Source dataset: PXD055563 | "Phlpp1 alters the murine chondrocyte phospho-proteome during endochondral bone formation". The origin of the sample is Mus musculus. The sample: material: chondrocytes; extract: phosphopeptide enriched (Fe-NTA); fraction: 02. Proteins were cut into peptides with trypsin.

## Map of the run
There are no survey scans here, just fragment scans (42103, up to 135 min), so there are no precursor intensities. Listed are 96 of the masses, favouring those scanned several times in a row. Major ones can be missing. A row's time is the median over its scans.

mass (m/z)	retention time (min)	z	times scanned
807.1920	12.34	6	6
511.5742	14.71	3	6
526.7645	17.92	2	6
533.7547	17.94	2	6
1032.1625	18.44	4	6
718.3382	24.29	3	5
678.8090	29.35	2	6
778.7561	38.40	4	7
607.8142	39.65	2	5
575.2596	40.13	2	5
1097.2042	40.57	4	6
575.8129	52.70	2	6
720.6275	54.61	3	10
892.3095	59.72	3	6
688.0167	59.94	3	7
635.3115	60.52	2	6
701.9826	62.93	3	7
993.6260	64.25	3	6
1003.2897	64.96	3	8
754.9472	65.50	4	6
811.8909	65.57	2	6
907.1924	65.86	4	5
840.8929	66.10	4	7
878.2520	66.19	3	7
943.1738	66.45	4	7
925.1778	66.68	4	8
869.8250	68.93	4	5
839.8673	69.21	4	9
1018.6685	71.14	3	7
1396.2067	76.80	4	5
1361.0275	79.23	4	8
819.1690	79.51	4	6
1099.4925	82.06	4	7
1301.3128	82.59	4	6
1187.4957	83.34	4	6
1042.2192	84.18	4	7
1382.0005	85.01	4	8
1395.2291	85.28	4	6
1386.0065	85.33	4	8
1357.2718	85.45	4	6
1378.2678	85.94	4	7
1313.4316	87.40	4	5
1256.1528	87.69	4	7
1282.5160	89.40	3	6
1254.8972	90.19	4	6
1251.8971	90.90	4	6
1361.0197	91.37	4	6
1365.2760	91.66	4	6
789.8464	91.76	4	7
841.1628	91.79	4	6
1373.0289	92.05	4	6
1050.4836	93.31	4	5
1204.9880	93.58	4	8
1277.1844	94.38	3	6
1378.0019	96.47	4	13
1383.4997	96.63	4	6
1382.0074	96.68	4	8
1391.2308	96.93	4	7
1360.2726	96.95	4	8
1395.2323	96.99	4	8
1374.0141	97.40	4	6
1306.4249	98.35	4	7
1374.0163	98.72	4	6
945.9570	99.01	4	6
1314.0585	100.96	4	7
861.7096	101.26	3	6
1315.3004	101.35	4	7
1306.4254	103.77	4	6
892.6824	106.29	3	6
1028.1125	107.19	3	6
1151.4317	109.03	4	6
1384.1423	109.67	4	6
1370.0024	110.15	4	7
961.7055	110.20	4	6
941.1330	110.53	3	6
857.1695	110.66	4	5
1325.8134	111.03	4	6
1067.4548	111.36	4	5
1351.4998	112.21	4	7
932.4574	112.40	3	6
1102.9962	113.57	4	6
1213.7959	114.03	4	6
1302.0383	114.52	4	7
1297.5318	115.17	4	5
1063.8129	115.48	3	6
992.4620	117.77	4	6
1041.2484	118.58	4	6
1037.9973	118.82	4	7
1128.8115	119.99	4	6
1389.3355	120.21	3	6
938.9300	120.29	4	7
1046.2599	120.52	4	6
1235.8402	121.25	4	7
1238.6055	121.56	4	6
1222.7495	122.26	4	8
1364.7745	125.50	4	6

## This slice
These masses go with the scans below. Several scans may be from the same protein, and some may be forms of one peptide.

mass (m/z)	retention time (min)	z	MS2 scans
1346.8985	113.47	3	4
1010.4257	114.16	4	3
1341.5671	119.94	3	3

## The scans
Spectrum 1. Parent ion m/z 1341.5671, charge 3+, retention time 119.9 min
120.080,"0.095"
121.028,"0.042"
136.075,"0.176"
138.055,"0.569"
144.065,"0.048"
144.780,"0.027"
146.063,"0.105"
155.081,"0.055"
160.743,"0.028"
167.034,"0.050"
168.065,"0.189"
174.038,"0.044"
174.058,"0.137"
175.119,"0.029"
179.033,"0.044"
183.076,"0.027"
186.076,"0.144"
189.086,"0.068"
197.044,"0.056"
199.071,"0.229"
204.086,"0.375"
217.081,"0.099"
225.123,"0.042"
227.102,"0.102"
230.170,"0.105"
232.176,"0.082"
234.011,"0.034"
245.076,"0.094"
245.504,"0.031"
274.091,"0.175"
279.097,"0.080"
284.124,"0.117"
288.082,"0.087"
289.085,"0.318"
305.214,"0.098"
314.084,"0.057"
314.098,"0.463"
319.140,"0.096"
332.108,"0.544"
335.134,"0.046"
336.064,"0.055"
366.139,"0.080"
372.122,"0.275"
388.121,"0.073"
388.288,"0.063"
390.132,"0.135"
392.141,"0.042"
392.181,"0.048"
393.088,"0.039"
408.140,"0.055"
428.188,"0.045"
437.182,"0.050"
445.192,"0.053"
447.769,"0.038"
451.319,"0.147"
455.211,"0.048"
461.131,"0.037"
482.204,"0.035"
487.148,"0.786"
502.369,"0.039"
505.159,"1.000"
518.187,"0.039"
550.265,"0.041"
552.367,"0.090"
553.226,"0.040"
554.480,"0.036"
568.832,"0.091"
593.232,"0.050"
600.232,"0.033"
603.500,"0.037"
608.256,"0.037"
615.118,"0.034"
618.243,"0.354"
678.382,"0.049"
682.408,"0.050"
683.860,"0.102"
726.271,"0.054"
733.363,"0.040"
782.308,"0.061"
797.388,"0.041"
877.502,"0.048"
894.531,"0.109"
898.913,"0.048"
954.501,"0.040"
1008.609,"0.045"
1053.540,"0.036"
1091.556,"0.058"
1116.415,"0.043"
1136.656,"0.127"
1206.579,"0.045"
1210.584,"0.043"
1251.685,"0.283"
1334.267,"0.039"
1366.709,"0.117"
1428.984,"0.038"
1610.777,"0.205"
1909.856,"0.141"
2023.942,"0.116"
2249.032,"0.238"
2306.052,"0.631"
Peak labels: 451.319 = y1 | 552.367 = y2 | 894.531 = y5 | 447.769 = y5^2 | 1136.656 = y7 | 568.832 = y7^2 | 1251.685 = y8 | 1366.709 = y9 | 683.860 = y9^2 | 1610.777 = y11 | 174.058 = b1 | 289.085 = b2 | 390.132 = b3 | 505.159 = b4 | 618.243 = b5 | 877.502 = y5-NH3 | 1909.856 = y14-H3PO4 | 2249.032 = y17-H3PO4 | 2306.052 = y18-H3PO4 | 372.122 = b3-H2O | 487.148 = b4-H2O | 600.232 = b5-H2O | 146.063 = a1 | 155.081 = int(GP) | 189.086 = int(DT-CO) | 199.071 = int(DT-H2O) | 217.081 = int(DT) | 227.102 = int(PE) | 245.076 = int(DE) | 279.097 = int(YD) | 284.124 = int(GPE) | 314.098 = int(DTD-H2O) | 319.140 = int(FGN) | 332.108 = int(DTD) | 335.134 = int(GNY) | 392.141 = int(DEF) | 392.181 = int(DLY) | 408.140 = int(YDE) | 445.192 = int(DTDL) | 455.211 = int(PELD) | 482.204 = int(FGNY) | 120.080 = F immonium | 136.075 = Y immonium | 305.214 = whole tag
Rank 1: [+42.0106]-MDTDLYDEFGNYIGPELDS[+79.9663]DEDDDELGRETK[+304.2071] (confident)

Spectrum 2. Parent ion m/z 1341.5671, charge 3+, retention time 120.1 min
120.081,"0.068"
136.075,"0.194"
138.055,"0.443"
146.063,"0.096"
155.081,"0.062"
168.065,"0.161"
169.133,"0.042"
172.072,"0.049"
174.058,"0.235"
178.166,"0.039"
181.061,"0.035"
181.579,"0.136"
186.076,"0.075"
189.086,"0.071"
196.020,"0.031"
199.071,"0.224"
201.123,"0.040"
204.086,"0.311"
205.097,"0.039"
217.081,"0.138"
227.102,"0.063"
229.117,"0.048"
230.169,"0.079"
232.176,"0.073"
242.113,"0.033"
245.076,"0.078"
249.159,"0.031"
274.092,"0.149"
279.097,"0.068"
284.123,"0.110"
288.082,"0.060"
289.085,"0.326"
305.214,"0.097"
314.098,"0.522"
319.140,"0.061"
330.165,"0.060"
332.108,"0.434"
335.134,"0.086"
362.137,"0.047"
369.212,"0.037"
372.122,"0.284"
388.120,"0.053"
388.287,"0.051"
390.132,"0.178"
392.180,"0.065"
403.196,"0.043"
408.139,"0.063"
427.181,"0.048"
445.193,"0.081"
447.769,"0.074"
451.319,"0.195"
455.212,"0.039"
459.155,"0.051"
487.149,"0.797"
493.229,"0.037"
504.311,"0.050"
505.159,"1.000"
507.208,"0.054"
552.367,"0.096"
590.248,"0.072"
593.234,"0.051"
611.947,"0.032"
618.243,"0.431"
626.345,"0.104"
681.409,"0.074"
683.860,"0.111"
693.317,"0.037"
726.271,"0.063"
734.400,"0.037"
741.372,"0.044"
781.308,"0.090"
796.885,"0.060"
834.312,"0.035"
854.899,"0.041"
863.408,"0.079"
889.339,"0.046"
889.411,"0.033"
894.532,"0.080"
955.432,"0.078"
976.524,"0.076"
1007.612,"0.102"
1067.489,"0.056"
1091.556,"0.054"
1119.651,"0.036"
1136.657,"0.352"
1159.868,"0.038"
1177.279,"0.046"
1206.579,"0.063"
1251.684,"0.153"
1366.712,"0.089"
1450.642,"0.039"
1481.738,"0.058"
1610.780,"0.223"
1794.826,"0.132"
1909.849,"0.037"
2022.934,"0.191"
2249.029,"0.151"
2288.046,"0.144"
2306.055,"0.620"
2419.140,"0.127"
Same precursor as scan 1 and at about the same time. Recurring here: that scan's y2, y5, y5^2, y7, y8, y9, y9^2 and y11.
Peak labels: 451.319 = y1 | 552.367 = y2 | 681.409 = y3 | 894.532 = y5 | 447.769 = y5^2 | 1007.612 = y6 | 504.311 = y6^2 | 1136.657 = y7 | 1251.684 = y8 | 626.345 = y8^2 | 1366.712 = y9 | 683.860 = y9^2 | 1481.738 = y10 | 741.372 = y10^2 | 1610.780 = y11 | 863.408 = y12^2 | 174.058 = b1 | 289.085 = b2 | 390.132 = b3 | 505.159 = b4 | 618.243 = b5 | 781.308 = b6 | 796.885 = y11-H2O^2 | 854.899 = y12-NH3^2 | 1794.826 = y13-H3PO4 | 1909.849 = y14-H3PO4 | 955.432 = y14-H3PO4^2 | 2022.934 = y15-H3PO4 | 2249.029 = y17-H3PO4 | 2306.055 = y18-H3PO4 | 2419.140 = y19-H3PO4 | 372.122 = b3-H2O | 487.149 = b4-H2O | 146.063 = a1 | 362.137 = a3 | 590.248 = a5 | 155.081 = int(GP) | 172.072 = int(GN) | 189.086 = int(DT-CO) | 199.071 = int(DT-H2O) | 201.123 = int(DL-CO) | 205.097 = int(FG) | 217.081 = int(DT) | 227.102 = int(PE) | 229.117 = int(DL) | 245.076 = int(DE) | 279.097 = int(YD) | 284.123 = int(GPE) | 314.098 = int(DTD-H2O) | 319.140 = int(FGN) | 330.165 = int(TDL) | 332.108 = int(DTD) | 335.134 = int(GNY) | 392.180 = int(DLY) | 408.139 = int(YDE) | 445.193 = int(DTDL) | 455.212 = int(PELD) | 493.229 = int(TDLY) | 507.208 = int(DLYD) | 120.081 = F immonium | 136.075 = Y immonium | 305.214 = whole tag
Rank 1: [+42.0106]-MDTDLYDEFGNYIGPELDS[+79.9663]DEDDDELGRETK[+304.2071] (confident)

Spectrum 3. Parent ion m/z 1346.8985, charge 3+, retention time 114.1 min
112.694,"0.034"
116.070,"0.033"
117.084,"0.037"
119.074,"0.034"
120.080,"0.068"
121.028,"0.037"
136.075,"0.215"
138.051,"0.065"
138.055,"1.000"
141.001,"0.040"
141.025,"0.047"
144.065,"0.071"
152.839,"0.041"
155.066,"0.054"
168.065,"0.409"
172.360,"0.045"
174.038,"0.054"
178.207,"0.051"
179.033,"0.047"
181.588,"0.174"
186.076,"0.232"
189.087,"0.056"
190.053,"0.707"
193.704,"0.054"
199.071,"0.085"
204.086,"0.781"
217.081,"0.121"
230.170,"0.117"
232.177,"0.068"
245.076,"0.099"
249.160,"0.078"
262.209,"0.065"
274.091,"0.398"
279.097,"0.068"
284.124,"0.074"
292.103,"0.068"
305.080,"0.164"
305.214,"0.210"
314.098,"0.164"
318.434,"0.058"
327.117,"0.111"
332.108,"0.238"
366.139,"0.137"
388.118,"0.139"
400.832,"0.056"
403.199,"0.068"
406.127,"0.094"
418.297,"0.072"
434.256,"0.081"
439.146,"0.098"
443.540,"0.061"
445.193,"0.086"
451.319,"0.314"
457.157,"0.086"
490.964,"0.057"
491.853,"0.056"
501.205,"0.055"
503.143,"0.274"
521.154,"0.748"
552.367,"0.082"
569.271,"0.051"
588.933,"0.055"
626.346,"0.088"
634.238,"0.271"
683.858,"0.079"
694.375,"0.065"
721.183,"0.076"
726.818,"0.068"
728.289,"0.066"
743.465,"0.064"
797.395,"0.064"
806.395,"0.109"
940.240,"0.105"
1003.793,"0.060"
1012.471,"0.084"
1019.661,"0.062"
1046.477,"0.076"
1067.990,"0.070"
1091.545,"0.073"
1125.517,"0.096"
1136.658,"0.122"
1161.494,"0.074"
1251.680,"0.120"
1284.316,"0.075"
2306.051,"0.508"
Relative to scan 1, this peptide measures about 15.99 Da heavier. Recurring here: scan 1's y1, y2, y7, y8 and y9^2. Moved by the same mass: that scan's b1 to 190.053, b2 to 305.080, b3 to 406.127, b4 to 521.154, b5 to 634.238.
Peak labels: 451.319 = y1 | 552.367 = y2 | 1136.658 = y7 | 1251.680 = y8 | 626.346 = y8^2 | 683.858 = y9^2 | 190.053 = b1 | 305.080 = b2 | 406.127 = b3 | 521.154 = b4 | 634.238 = b5 | 2306.051 = y18-H3PO4 | 388.118 = b3-H2O | 457.157 = b4-CH4SO | 503.143 = b4-H2O | 284.124 = int(GPE) | 314.098 = int(DTD-H2O) | 332.108 = int(DTD) | 445.193 = int(DTDL) | 120.080 = F immonium | 136.075 = Y immonium | 305.214 = whole tag
Rank 1: [+42.0106]-M[+15.9949]DTDLYDEFGNYIGPELDS[+79.9663]DEDDDELGRETK[+304.2071] (leaning); else [+42.0106]-M[+15.9949]DTDLYDEFGNY[+79.9663]IGPELDSDEDDDELGRETK[+304.2071] (doubtful)
The doubt is over which residue is modified.

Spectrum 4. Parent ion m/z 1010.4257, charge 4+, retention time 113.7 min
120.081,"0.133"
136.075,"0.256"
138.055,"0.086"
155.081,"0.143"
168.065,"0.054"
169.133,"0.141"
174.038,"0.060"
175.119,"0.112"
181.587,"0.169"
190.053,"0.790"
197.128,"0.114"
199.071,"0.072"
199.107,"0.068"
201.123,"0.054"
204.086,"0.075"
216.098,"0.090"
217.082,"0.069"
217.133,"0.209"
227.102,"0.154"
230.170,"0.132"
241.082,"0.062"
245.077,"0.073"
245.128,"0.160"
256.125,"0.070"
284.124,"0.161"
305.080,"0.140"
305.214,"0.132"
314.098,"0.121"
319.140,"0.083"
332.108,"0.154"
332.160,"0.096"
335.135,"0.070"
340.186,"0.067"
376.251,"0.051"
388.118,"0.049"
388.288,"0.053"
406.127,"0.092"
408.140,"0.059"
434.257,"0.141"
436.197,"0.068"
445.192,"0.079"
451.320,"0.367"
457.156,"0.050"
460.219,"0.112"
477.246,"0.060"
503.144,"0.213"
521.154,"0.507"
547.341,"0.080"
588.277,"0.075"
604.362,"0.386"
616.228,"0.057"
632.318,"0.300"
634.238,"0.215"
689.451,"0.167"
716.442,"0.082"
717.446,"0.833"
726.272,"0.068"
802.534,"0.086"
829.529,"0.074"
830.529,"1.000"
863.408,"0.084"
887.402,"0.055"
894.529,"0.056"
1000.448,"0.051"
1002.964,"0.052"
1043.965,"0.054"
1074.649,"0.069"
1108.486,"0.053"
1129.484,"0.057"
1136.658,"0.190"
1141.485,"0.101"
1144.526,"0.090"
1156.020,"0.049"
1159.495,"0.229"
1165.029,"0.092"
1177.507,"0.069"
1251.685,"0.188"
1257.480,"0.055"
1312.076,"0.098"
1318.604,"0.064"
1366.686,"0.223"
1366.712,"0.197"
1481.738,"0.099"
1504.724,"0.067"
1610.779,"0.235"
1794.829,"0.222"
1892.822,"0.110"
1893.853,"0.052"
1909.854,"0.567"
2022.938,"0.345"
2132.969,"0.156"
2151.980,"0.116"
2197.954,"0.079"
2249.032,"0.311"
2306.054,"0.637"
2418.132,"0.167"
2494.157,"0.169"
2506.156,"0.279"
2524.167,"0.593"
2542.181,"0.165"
Against scan 1, this peptide measures about 15.99 Da heavier. The peaks in common include scan 1's y1, y5, y7, y8, y9 and y11. Moved by the same mass: that scan's b1 to 190.053, b2 to 305.080, b3 to 406.127, b4 to 521.154, b5 to 634.238.
Peak labels: 451.320 = y1 | 894.529 = y5 | 1136.658 = y7 | 1251.685 = y8 | 1366.712 = y9 | 1481.738 = y10 | 1610.779 = y11 | 863.408 = y12^2 | 1892.822 = y13 | 190.053 = b1 | 305.080 = b2 | 406.127 = b3 | 521.154 = b4 | 634.238 = b5 | 1794.829 = y13-H3PO4 | 1909.854 = y14-H3PO4 | 2022.938 = y15-H3PO4 | 2151.980 = y16-H3PO4 | 2249.032 = y17-H3PO4 | 2306.054 = y18-H3PO4 | 241.082 = b2-CH4SO | 388.118 = b3-H2O | 457.156 = b4-CH4SO | 503.144 = b4-H2O | 616.228 = b5-H2O | 284.124 = int(GPE) | 314.098 = int(DTD-H2O) | 319.140 = int(FGN) | 332.108 = int(DTD) | 335.135 = int(GNY) | 340.186 = int(PEL) | 408.140 = int(YDE) | 445.192 = int(DTDL) | 120.081 = F immonium | 136.075 = Y immonium | 305.214 = whole tag
Rank 1: [+42.0106]-M[+15.9949]DTDLYDEFGNYIGPELDS[+79.9663]DEDDDELGRETK[+304.2071] (confident)

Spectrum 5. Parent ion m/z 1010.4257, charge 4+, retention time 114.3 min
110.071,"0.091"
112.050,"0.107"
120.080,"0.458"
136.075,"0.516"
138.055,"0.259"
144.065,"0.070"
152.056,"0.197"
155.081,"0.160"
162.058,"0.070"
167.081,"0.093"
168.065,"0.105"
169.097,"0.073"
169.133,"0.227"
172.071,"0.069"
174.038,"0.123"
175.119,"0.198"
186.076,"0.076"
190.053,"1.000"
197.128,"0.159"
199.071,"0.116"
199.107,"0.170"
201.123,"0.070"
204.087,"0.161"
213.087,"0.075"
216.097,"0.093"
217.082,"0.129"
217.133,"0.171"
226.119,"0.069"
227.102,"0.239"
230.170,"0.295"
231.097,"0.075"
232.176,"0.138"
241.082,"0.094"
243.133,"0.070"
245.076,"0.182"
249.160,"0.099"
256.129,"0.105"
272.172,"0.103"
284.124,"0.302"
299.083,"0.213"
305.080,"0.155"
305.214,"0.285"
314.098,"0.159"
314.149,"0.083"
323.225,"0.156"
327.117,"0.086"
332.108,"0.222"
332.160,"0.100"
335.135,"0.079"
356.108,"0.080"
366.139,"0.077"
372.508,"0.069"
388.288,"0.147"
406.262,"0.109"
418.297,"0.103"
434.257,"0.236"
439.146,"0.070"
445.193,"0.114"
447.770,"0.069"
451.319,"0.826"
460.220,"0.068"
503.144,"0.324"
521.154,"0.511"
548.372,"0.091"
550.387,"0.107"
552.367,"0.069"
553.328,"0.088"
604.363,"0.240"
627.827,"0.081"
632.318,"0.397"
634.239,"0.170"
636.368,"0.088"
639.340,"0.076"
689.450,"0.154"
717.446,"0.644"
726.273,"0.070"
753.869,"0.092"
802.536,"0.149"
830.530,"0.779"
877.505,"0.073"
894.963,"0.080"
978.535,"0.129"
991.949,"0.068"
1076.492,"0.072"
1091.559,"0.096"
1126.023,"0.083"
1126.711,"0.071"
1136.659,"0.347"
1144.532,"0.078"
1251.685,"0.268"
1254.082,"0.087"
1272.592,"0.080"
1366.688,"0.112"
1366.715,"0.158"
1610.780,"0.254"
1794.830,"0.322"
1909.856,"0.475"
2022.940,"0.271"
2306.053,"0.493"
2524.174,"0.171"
Same precursor as scan 4. Recurring here: that scan's b2, b4, b5, y1, y7, y8, y9 and y11.
Peak labels: 451.319 = y1 | 552.367 = y2 | 447.770 = y5^2 | 1136.659 = y7 | 1251.685 = y8 | 1366.715 = y9 | 1610.780 = y11 | 190.053 = b1 | 305.080 = b2 | 521.154 = b4 | 634.239 = b5 | 877.505 = y5-NH3 | 1794.830 = y13-H3PO4 | 1909.856 = y14-H3PO4 | 2022.940 = y15-H3PO4 | 1076.492 = y16-H3PO4^2 | 2306.053 = y18-H3PO4 | 241.082 = b2-CH4SO | 503.144 = b4-H2O | 162.058 = a1 | 284.124 = int(GPE) | 314.098 = int(DTD-H2O) | 332.108 = int(DTD) | 335.135 = int(GNY) | 445.193 = int(DTDL) | 120.080 = F immonium | 136.075 = Y immonium | 305.214 = whole tag
Rank 1: [+42.0106]-M[+15.9949]DTDLYDEFGNYIGPELDS[+79.9663]DEDDDELGRETK[+304.2071] (confident)

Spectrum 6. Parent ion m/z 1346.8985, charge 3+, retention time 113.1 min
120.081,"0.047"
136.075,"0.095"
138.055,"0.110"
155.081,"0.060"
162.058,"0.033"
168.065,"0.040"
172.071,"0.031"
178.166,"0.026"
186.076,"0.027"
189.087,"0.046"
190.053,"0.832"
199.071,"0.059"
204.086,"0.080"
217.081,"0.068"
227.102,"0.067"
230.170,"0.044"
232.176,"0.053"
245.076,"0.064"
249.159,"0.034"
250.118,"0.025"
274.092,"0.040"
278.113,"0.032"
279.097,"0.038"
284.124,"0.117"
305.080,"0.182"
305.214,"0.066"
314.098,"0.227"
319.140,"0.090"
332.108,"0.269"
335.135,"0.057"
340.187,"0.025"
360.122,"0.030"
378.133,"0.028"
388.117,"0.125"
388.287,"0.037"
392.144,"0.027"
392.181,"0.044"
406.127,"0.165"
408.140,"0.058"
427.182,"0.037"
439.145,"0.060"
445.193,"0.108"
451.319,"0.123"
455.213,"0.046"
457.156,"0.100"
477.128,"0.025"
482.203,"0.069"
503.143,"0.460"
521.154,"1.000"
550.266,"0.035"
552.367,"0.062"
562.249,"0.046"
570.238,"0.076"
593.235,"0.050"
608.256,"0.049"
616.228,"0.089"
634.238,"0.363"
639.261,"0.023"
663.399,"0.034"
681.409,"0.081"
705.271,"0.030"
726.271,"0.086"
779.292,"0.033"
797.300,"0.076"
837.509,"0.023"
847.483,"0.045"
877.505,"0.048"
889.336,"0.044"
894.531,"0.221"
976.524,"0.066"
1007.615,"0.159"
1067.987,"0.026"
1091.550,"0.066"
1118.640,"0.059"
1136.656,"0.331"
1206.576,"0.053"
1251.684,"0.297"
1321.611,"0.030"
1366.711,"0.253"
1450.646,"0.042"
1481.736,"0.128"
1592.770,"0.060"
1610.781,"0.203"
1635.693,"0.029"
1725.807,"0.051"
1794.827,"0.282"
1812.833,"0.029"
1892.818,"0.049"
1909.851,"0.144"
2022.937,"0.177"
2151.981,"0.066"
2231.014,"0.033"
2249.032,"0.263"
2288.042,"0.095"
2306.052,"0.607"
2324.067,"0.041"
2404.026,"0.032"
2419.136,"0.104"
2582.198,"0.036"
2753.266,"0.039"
Same neutral mass as scan 4, in a different charge state. Shared peaks include that scan's y1, y5, y7, y8, y9, y10, y11 and y13.
Peak labels: 451.319 = y1 | 552.367 = y2 | 681.409 = y3 | 837.509 = y4 | 894.531 = y5 | 1007.615 = y6 | 1136.656 = y7 | 1251.684 = y8 | 1366.711 = y9 | 1481.736 = y10 | 1610.781 = y11 | 1725.807 = y12 | 1892.818 = y13 | 2404.026 = y18 | 190.053 = b1 | 305.080 = b2 | 406.127 = b3 | 521.154 = b4 | 634.238 = b5 | 797.300 = b6 | 663.399 = y3-H2O | 877.505 = y5-NH3 | 1118.640 = y7-H2O | 1592.770 = y11-H2O | 1794.827 = y13-H3PO4 | 1909.851 = y14-H3PO4 | 2022.937 = y15-H3PO4 | 2151.981 = y16-H3PO4 | 2249.032 = y17-H3PO4 | 2306.052 = y18-H3PO4 | 2419.136 = y19-H3PO4 | 2582.198 = y20-H3PO4 | 2753.266 = y22-H3PO4 | 388.117 = b3-H2O | 457.156 = b4-CH4SO | 503.143 = b4-H2O | 570.238 = b5-CH4SO | 616.228 = b5-H2O | 779.292 = b6-H2O | 162.058 = a1 | 378.133 = a3 | 155.081 = int(GP) | 172.071 = int(GN) | 189.087 = int(DT-CO) | 199.071 = int(DT-H2O) | 217.081 = int(DT) | 227.102 = int(PE) | 245.076 = int(DE) | 250.118 = int(NY-CO) | 278.113 = int(NY) | 279.097 = int(YD) | 284.124 = int(GPE) | 314.098 = int(DTD-H2O) | 319.140 = int(FGN) | 332.108 = int(DTD) | 335.135 = int(GNY) | 340.187 = int(PEL) | 392.144 = int(DEF) | 392.181 = int(DLY) | 408.140 = int(YDE) | 445.193 = int(DTDL) | 455.213 = int(PELD) | 482.203 = int(FGNY) | 120.081 = F immonium | 136.075 = Y immonium | 305.214 = whole tag
Rank 1: [+42.0106]-M[+15.9949]DTDLYDEFGNYIGPELDS[+79.9663]DEDDDELGRETK[+304.2071] (confident)

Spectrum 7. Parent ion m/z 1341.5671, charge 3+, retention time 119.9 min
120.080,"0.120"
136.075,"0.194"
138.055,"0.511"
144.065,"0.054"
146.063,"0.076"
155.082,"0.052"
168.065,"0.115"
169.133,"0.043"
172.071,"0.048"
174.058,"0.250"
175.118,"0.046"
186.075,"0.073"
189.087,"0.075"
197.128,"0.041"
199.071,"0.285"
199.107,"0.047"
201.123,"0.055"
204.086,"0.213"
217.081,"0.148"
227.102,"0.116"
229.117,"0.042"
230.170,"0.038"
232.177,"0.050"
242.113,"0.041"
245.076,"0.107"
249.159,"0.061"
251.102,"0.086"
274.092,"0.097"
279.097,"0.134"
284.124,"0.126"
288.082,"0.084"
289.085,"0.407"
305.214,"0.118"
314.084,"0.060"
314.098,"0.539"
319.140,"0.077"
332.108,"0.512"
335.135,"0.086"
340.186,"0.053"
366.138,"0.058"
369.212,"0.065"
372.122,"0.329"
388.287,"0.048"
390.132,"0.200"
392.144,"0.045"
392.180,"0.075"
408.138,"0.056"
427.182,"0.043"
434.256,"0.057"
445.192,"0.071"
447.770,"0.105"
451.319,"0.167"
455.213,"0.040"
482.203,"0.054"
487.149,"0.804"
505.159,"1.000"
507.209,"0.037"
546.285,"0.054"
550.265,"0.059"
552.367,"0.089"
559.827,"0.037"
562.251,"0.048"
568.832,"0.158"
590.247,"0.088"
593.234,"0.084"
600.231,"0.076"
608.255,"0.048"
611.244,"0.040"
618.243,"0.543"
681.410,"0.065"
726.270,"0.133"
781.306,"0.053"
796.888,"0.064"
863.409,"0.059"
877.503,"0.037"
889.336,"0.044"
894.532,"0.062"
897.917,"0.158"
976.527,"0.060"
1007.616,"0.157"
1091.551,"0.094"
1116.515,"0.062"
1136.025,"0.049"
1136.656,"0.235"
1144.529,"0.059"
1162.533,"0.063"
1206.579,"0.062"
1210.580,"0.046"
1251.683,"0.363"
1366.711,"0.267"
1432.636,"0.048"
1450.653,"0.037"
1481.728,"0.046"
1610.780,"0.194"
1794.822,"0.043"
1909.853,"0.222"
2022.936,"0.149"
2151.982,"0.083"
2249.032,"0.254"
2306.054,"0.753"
The same precursor as scan 1 and at about the same time. The peaks in common include that scan's y2, y5, y5^2, y7, y7^2, y8, y9 and y11.
Peak labels: 451.319 = y1 | 552.367 = y2 | 681.410 = y3 | 894.532 = y5 | 447.770 = y5^2 | 1007.616 = y6 | 1136.656 = y7 | 568.832 = y7^2 | 1251.683 = y8 | 1366.711 = y9 | 1481.728 = y10 | 1610.780 = y11 | 863.409 = y12^2 | 174.058 = b1 | 289.085 = b2 | 390.132 = b3 | 505.159 = b4 | 618.243 = b5 | 781.306 = b6 | 877.503 = y5-NH3 | 559.827 = y7-H2O^2 | 796.888 = y11-H2O^2 | 1794.822 = y13-H3PO4 | 897.917 = y13-H3PO4^2 | 1909.853 = y14-H3PO4 | 2022.936 = y15-H3PO4 | 2151.982 = y16-H3PO4 | 2249.032 = y17-H3PO4 | 2306.054 = y18-H3PO4 | 372.122 = b3-H2O | 487.149 = b4-H2O | 600.231 = b5-H2O | 146.063 = a1 | 590.247 = a5 | 155.082 = int(GP) | 172.071 = int(GN) | 189.087 = int(DT-CO) | 199.071 = int(DT-H2O) | 199.107 = int(PE-CO) | 201.123 = int(DL-CO) | 217.081 = int(DT) | 227.102 = int(PE) | 229.117 = int(DL) | 245.076 = int(DE) | 251.102 = int(YD-CO) | 279.097 = int(YD) | 284.124 = int(GPE) | 314.098 = int(DTD-H2O) | 319.140 = int(FGN) | 332.108 = int(DTD) | 335.135 = int(GNY) | 340.186 = int(PEL) | 392.144 = int(DEF) | 392.180 = int(DLY) | 408.138 = int(YDE) | 445.192 = int(DTDL) | 455.213 = int(PELD) | 482.203 = int(FGNY) | 507.209 = int(DLYD) | 120.080 = F immonium | 136.075 = Y immonium | 305.214 = whole tag
Rank 1: [+42.0106]-MDTDLYDEFGNYIGPELDS[+79.9663]DEDDDELGRETK[+304.2071] (confident)

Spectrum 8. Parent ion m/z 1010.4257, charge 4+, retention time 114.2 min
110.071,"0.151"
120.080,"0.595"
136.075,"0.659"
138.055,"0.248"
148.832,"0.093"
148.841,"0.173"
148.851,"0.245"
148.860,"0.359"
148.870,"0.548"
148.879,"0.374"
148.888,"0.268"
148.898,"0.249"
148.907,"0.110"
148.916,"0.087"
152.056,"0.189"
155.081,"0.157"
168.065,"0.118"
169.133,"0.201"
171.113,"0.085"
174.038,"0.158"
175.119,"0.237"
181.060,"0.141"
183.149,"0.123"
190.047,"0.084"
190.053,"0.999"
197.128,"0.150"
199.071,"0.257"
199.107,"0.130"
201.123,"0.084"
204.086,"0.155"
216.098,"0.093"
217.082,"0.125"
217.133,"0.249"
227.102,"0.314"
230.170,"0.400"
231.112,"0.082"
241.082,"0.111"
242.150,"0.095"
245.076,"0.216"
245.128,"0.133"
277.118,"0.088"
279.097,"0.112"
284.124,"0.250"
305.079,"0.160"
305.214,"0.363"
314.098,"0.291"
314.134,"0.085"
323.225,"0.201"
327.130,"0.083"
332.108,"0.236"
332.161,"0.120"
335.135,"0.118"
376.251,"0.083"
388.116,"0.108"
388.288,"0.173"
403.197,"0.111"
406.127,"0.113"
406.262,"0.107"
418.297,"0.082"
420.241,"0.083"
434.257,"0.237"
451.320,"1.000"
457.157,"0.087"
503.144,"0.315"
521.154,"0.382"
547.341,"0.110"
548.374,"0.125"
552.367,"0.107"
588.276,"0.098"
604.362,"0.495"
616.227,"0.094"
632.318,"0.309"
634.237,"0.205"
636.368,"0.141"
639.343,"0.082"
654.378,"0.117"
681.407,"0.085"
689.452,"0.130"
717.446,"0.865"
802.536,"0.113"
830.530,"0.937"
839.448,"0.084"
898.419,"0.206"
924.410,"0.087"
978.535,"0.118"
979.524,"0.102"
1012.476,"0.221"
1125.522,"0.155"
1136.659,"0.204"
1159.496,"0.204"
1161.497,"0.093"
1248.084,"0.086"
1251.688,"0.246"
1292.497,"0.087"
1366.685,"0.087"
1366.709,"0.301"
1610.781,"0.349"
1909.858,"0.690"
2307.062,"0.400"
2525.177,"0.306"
The same precursor as scan 4 and at about the same time. Recurring here: that scan's b3, b4, b5, y1, y7, y8, y9 and y11.
Peak labels: 451.320 = y1 | 552.367 = y2 | 681.407 = y3 | 1136.659 = y7 | 1251.688 = y8 | 1366.709 = y9 | 1610.781 = y11 | 190.053 = b1 | 305.079 = b2 | 406.127 = b3 | 521.154 = b4 | 634.237 = b5 | 1909.858 = y14-H3PO4 | 241.082 = b2-CH4SO | 388.116 = b3-H2O | 457.157 = b4-CH4SO | 503.144 = b4-H2O | 616.227 = b5-H2O | 284.124 = int(GPE) | 314.098 = int(DTD-H2O) | 332.108 = int(DTD) | 335.135 = int(GNY) | 120.080 = F immonium | 136.075 = Y immonium | 305.214 = whole tag
Rank 1: [+42.0106]-M[+15.9949]DTDLYDEFGNYIGPELDS[+79.9663]DEDDDELGRETK[+304.2071] (leaning)

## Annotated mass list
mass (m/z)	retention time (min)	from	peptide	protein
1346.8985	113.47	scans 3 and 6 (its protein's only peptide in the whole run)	[+42.0106]-M[+15.9949]DTDLYDEFGNYIGPELDS[+79.9663]DEDDDELGRETK[+304.2071]	Eftud2 (rests on one peptide)
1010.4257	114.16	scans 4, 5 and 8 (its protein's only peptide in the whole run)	[+42.0106]-M[+15.9949]DTDLYDEFGNYIGPELDS[+79.9663]DEDDDELGRETK[+304.2071]	Eftud2 (rests on one peptide)
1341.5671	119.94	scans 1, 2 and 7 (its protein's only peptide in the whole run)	[+42.0106]-MDTDLYDEFGNYIGPELDS[+79.9663]DEDDDELGRETK[+304.2071]	Eftud2 (rests on one peptide)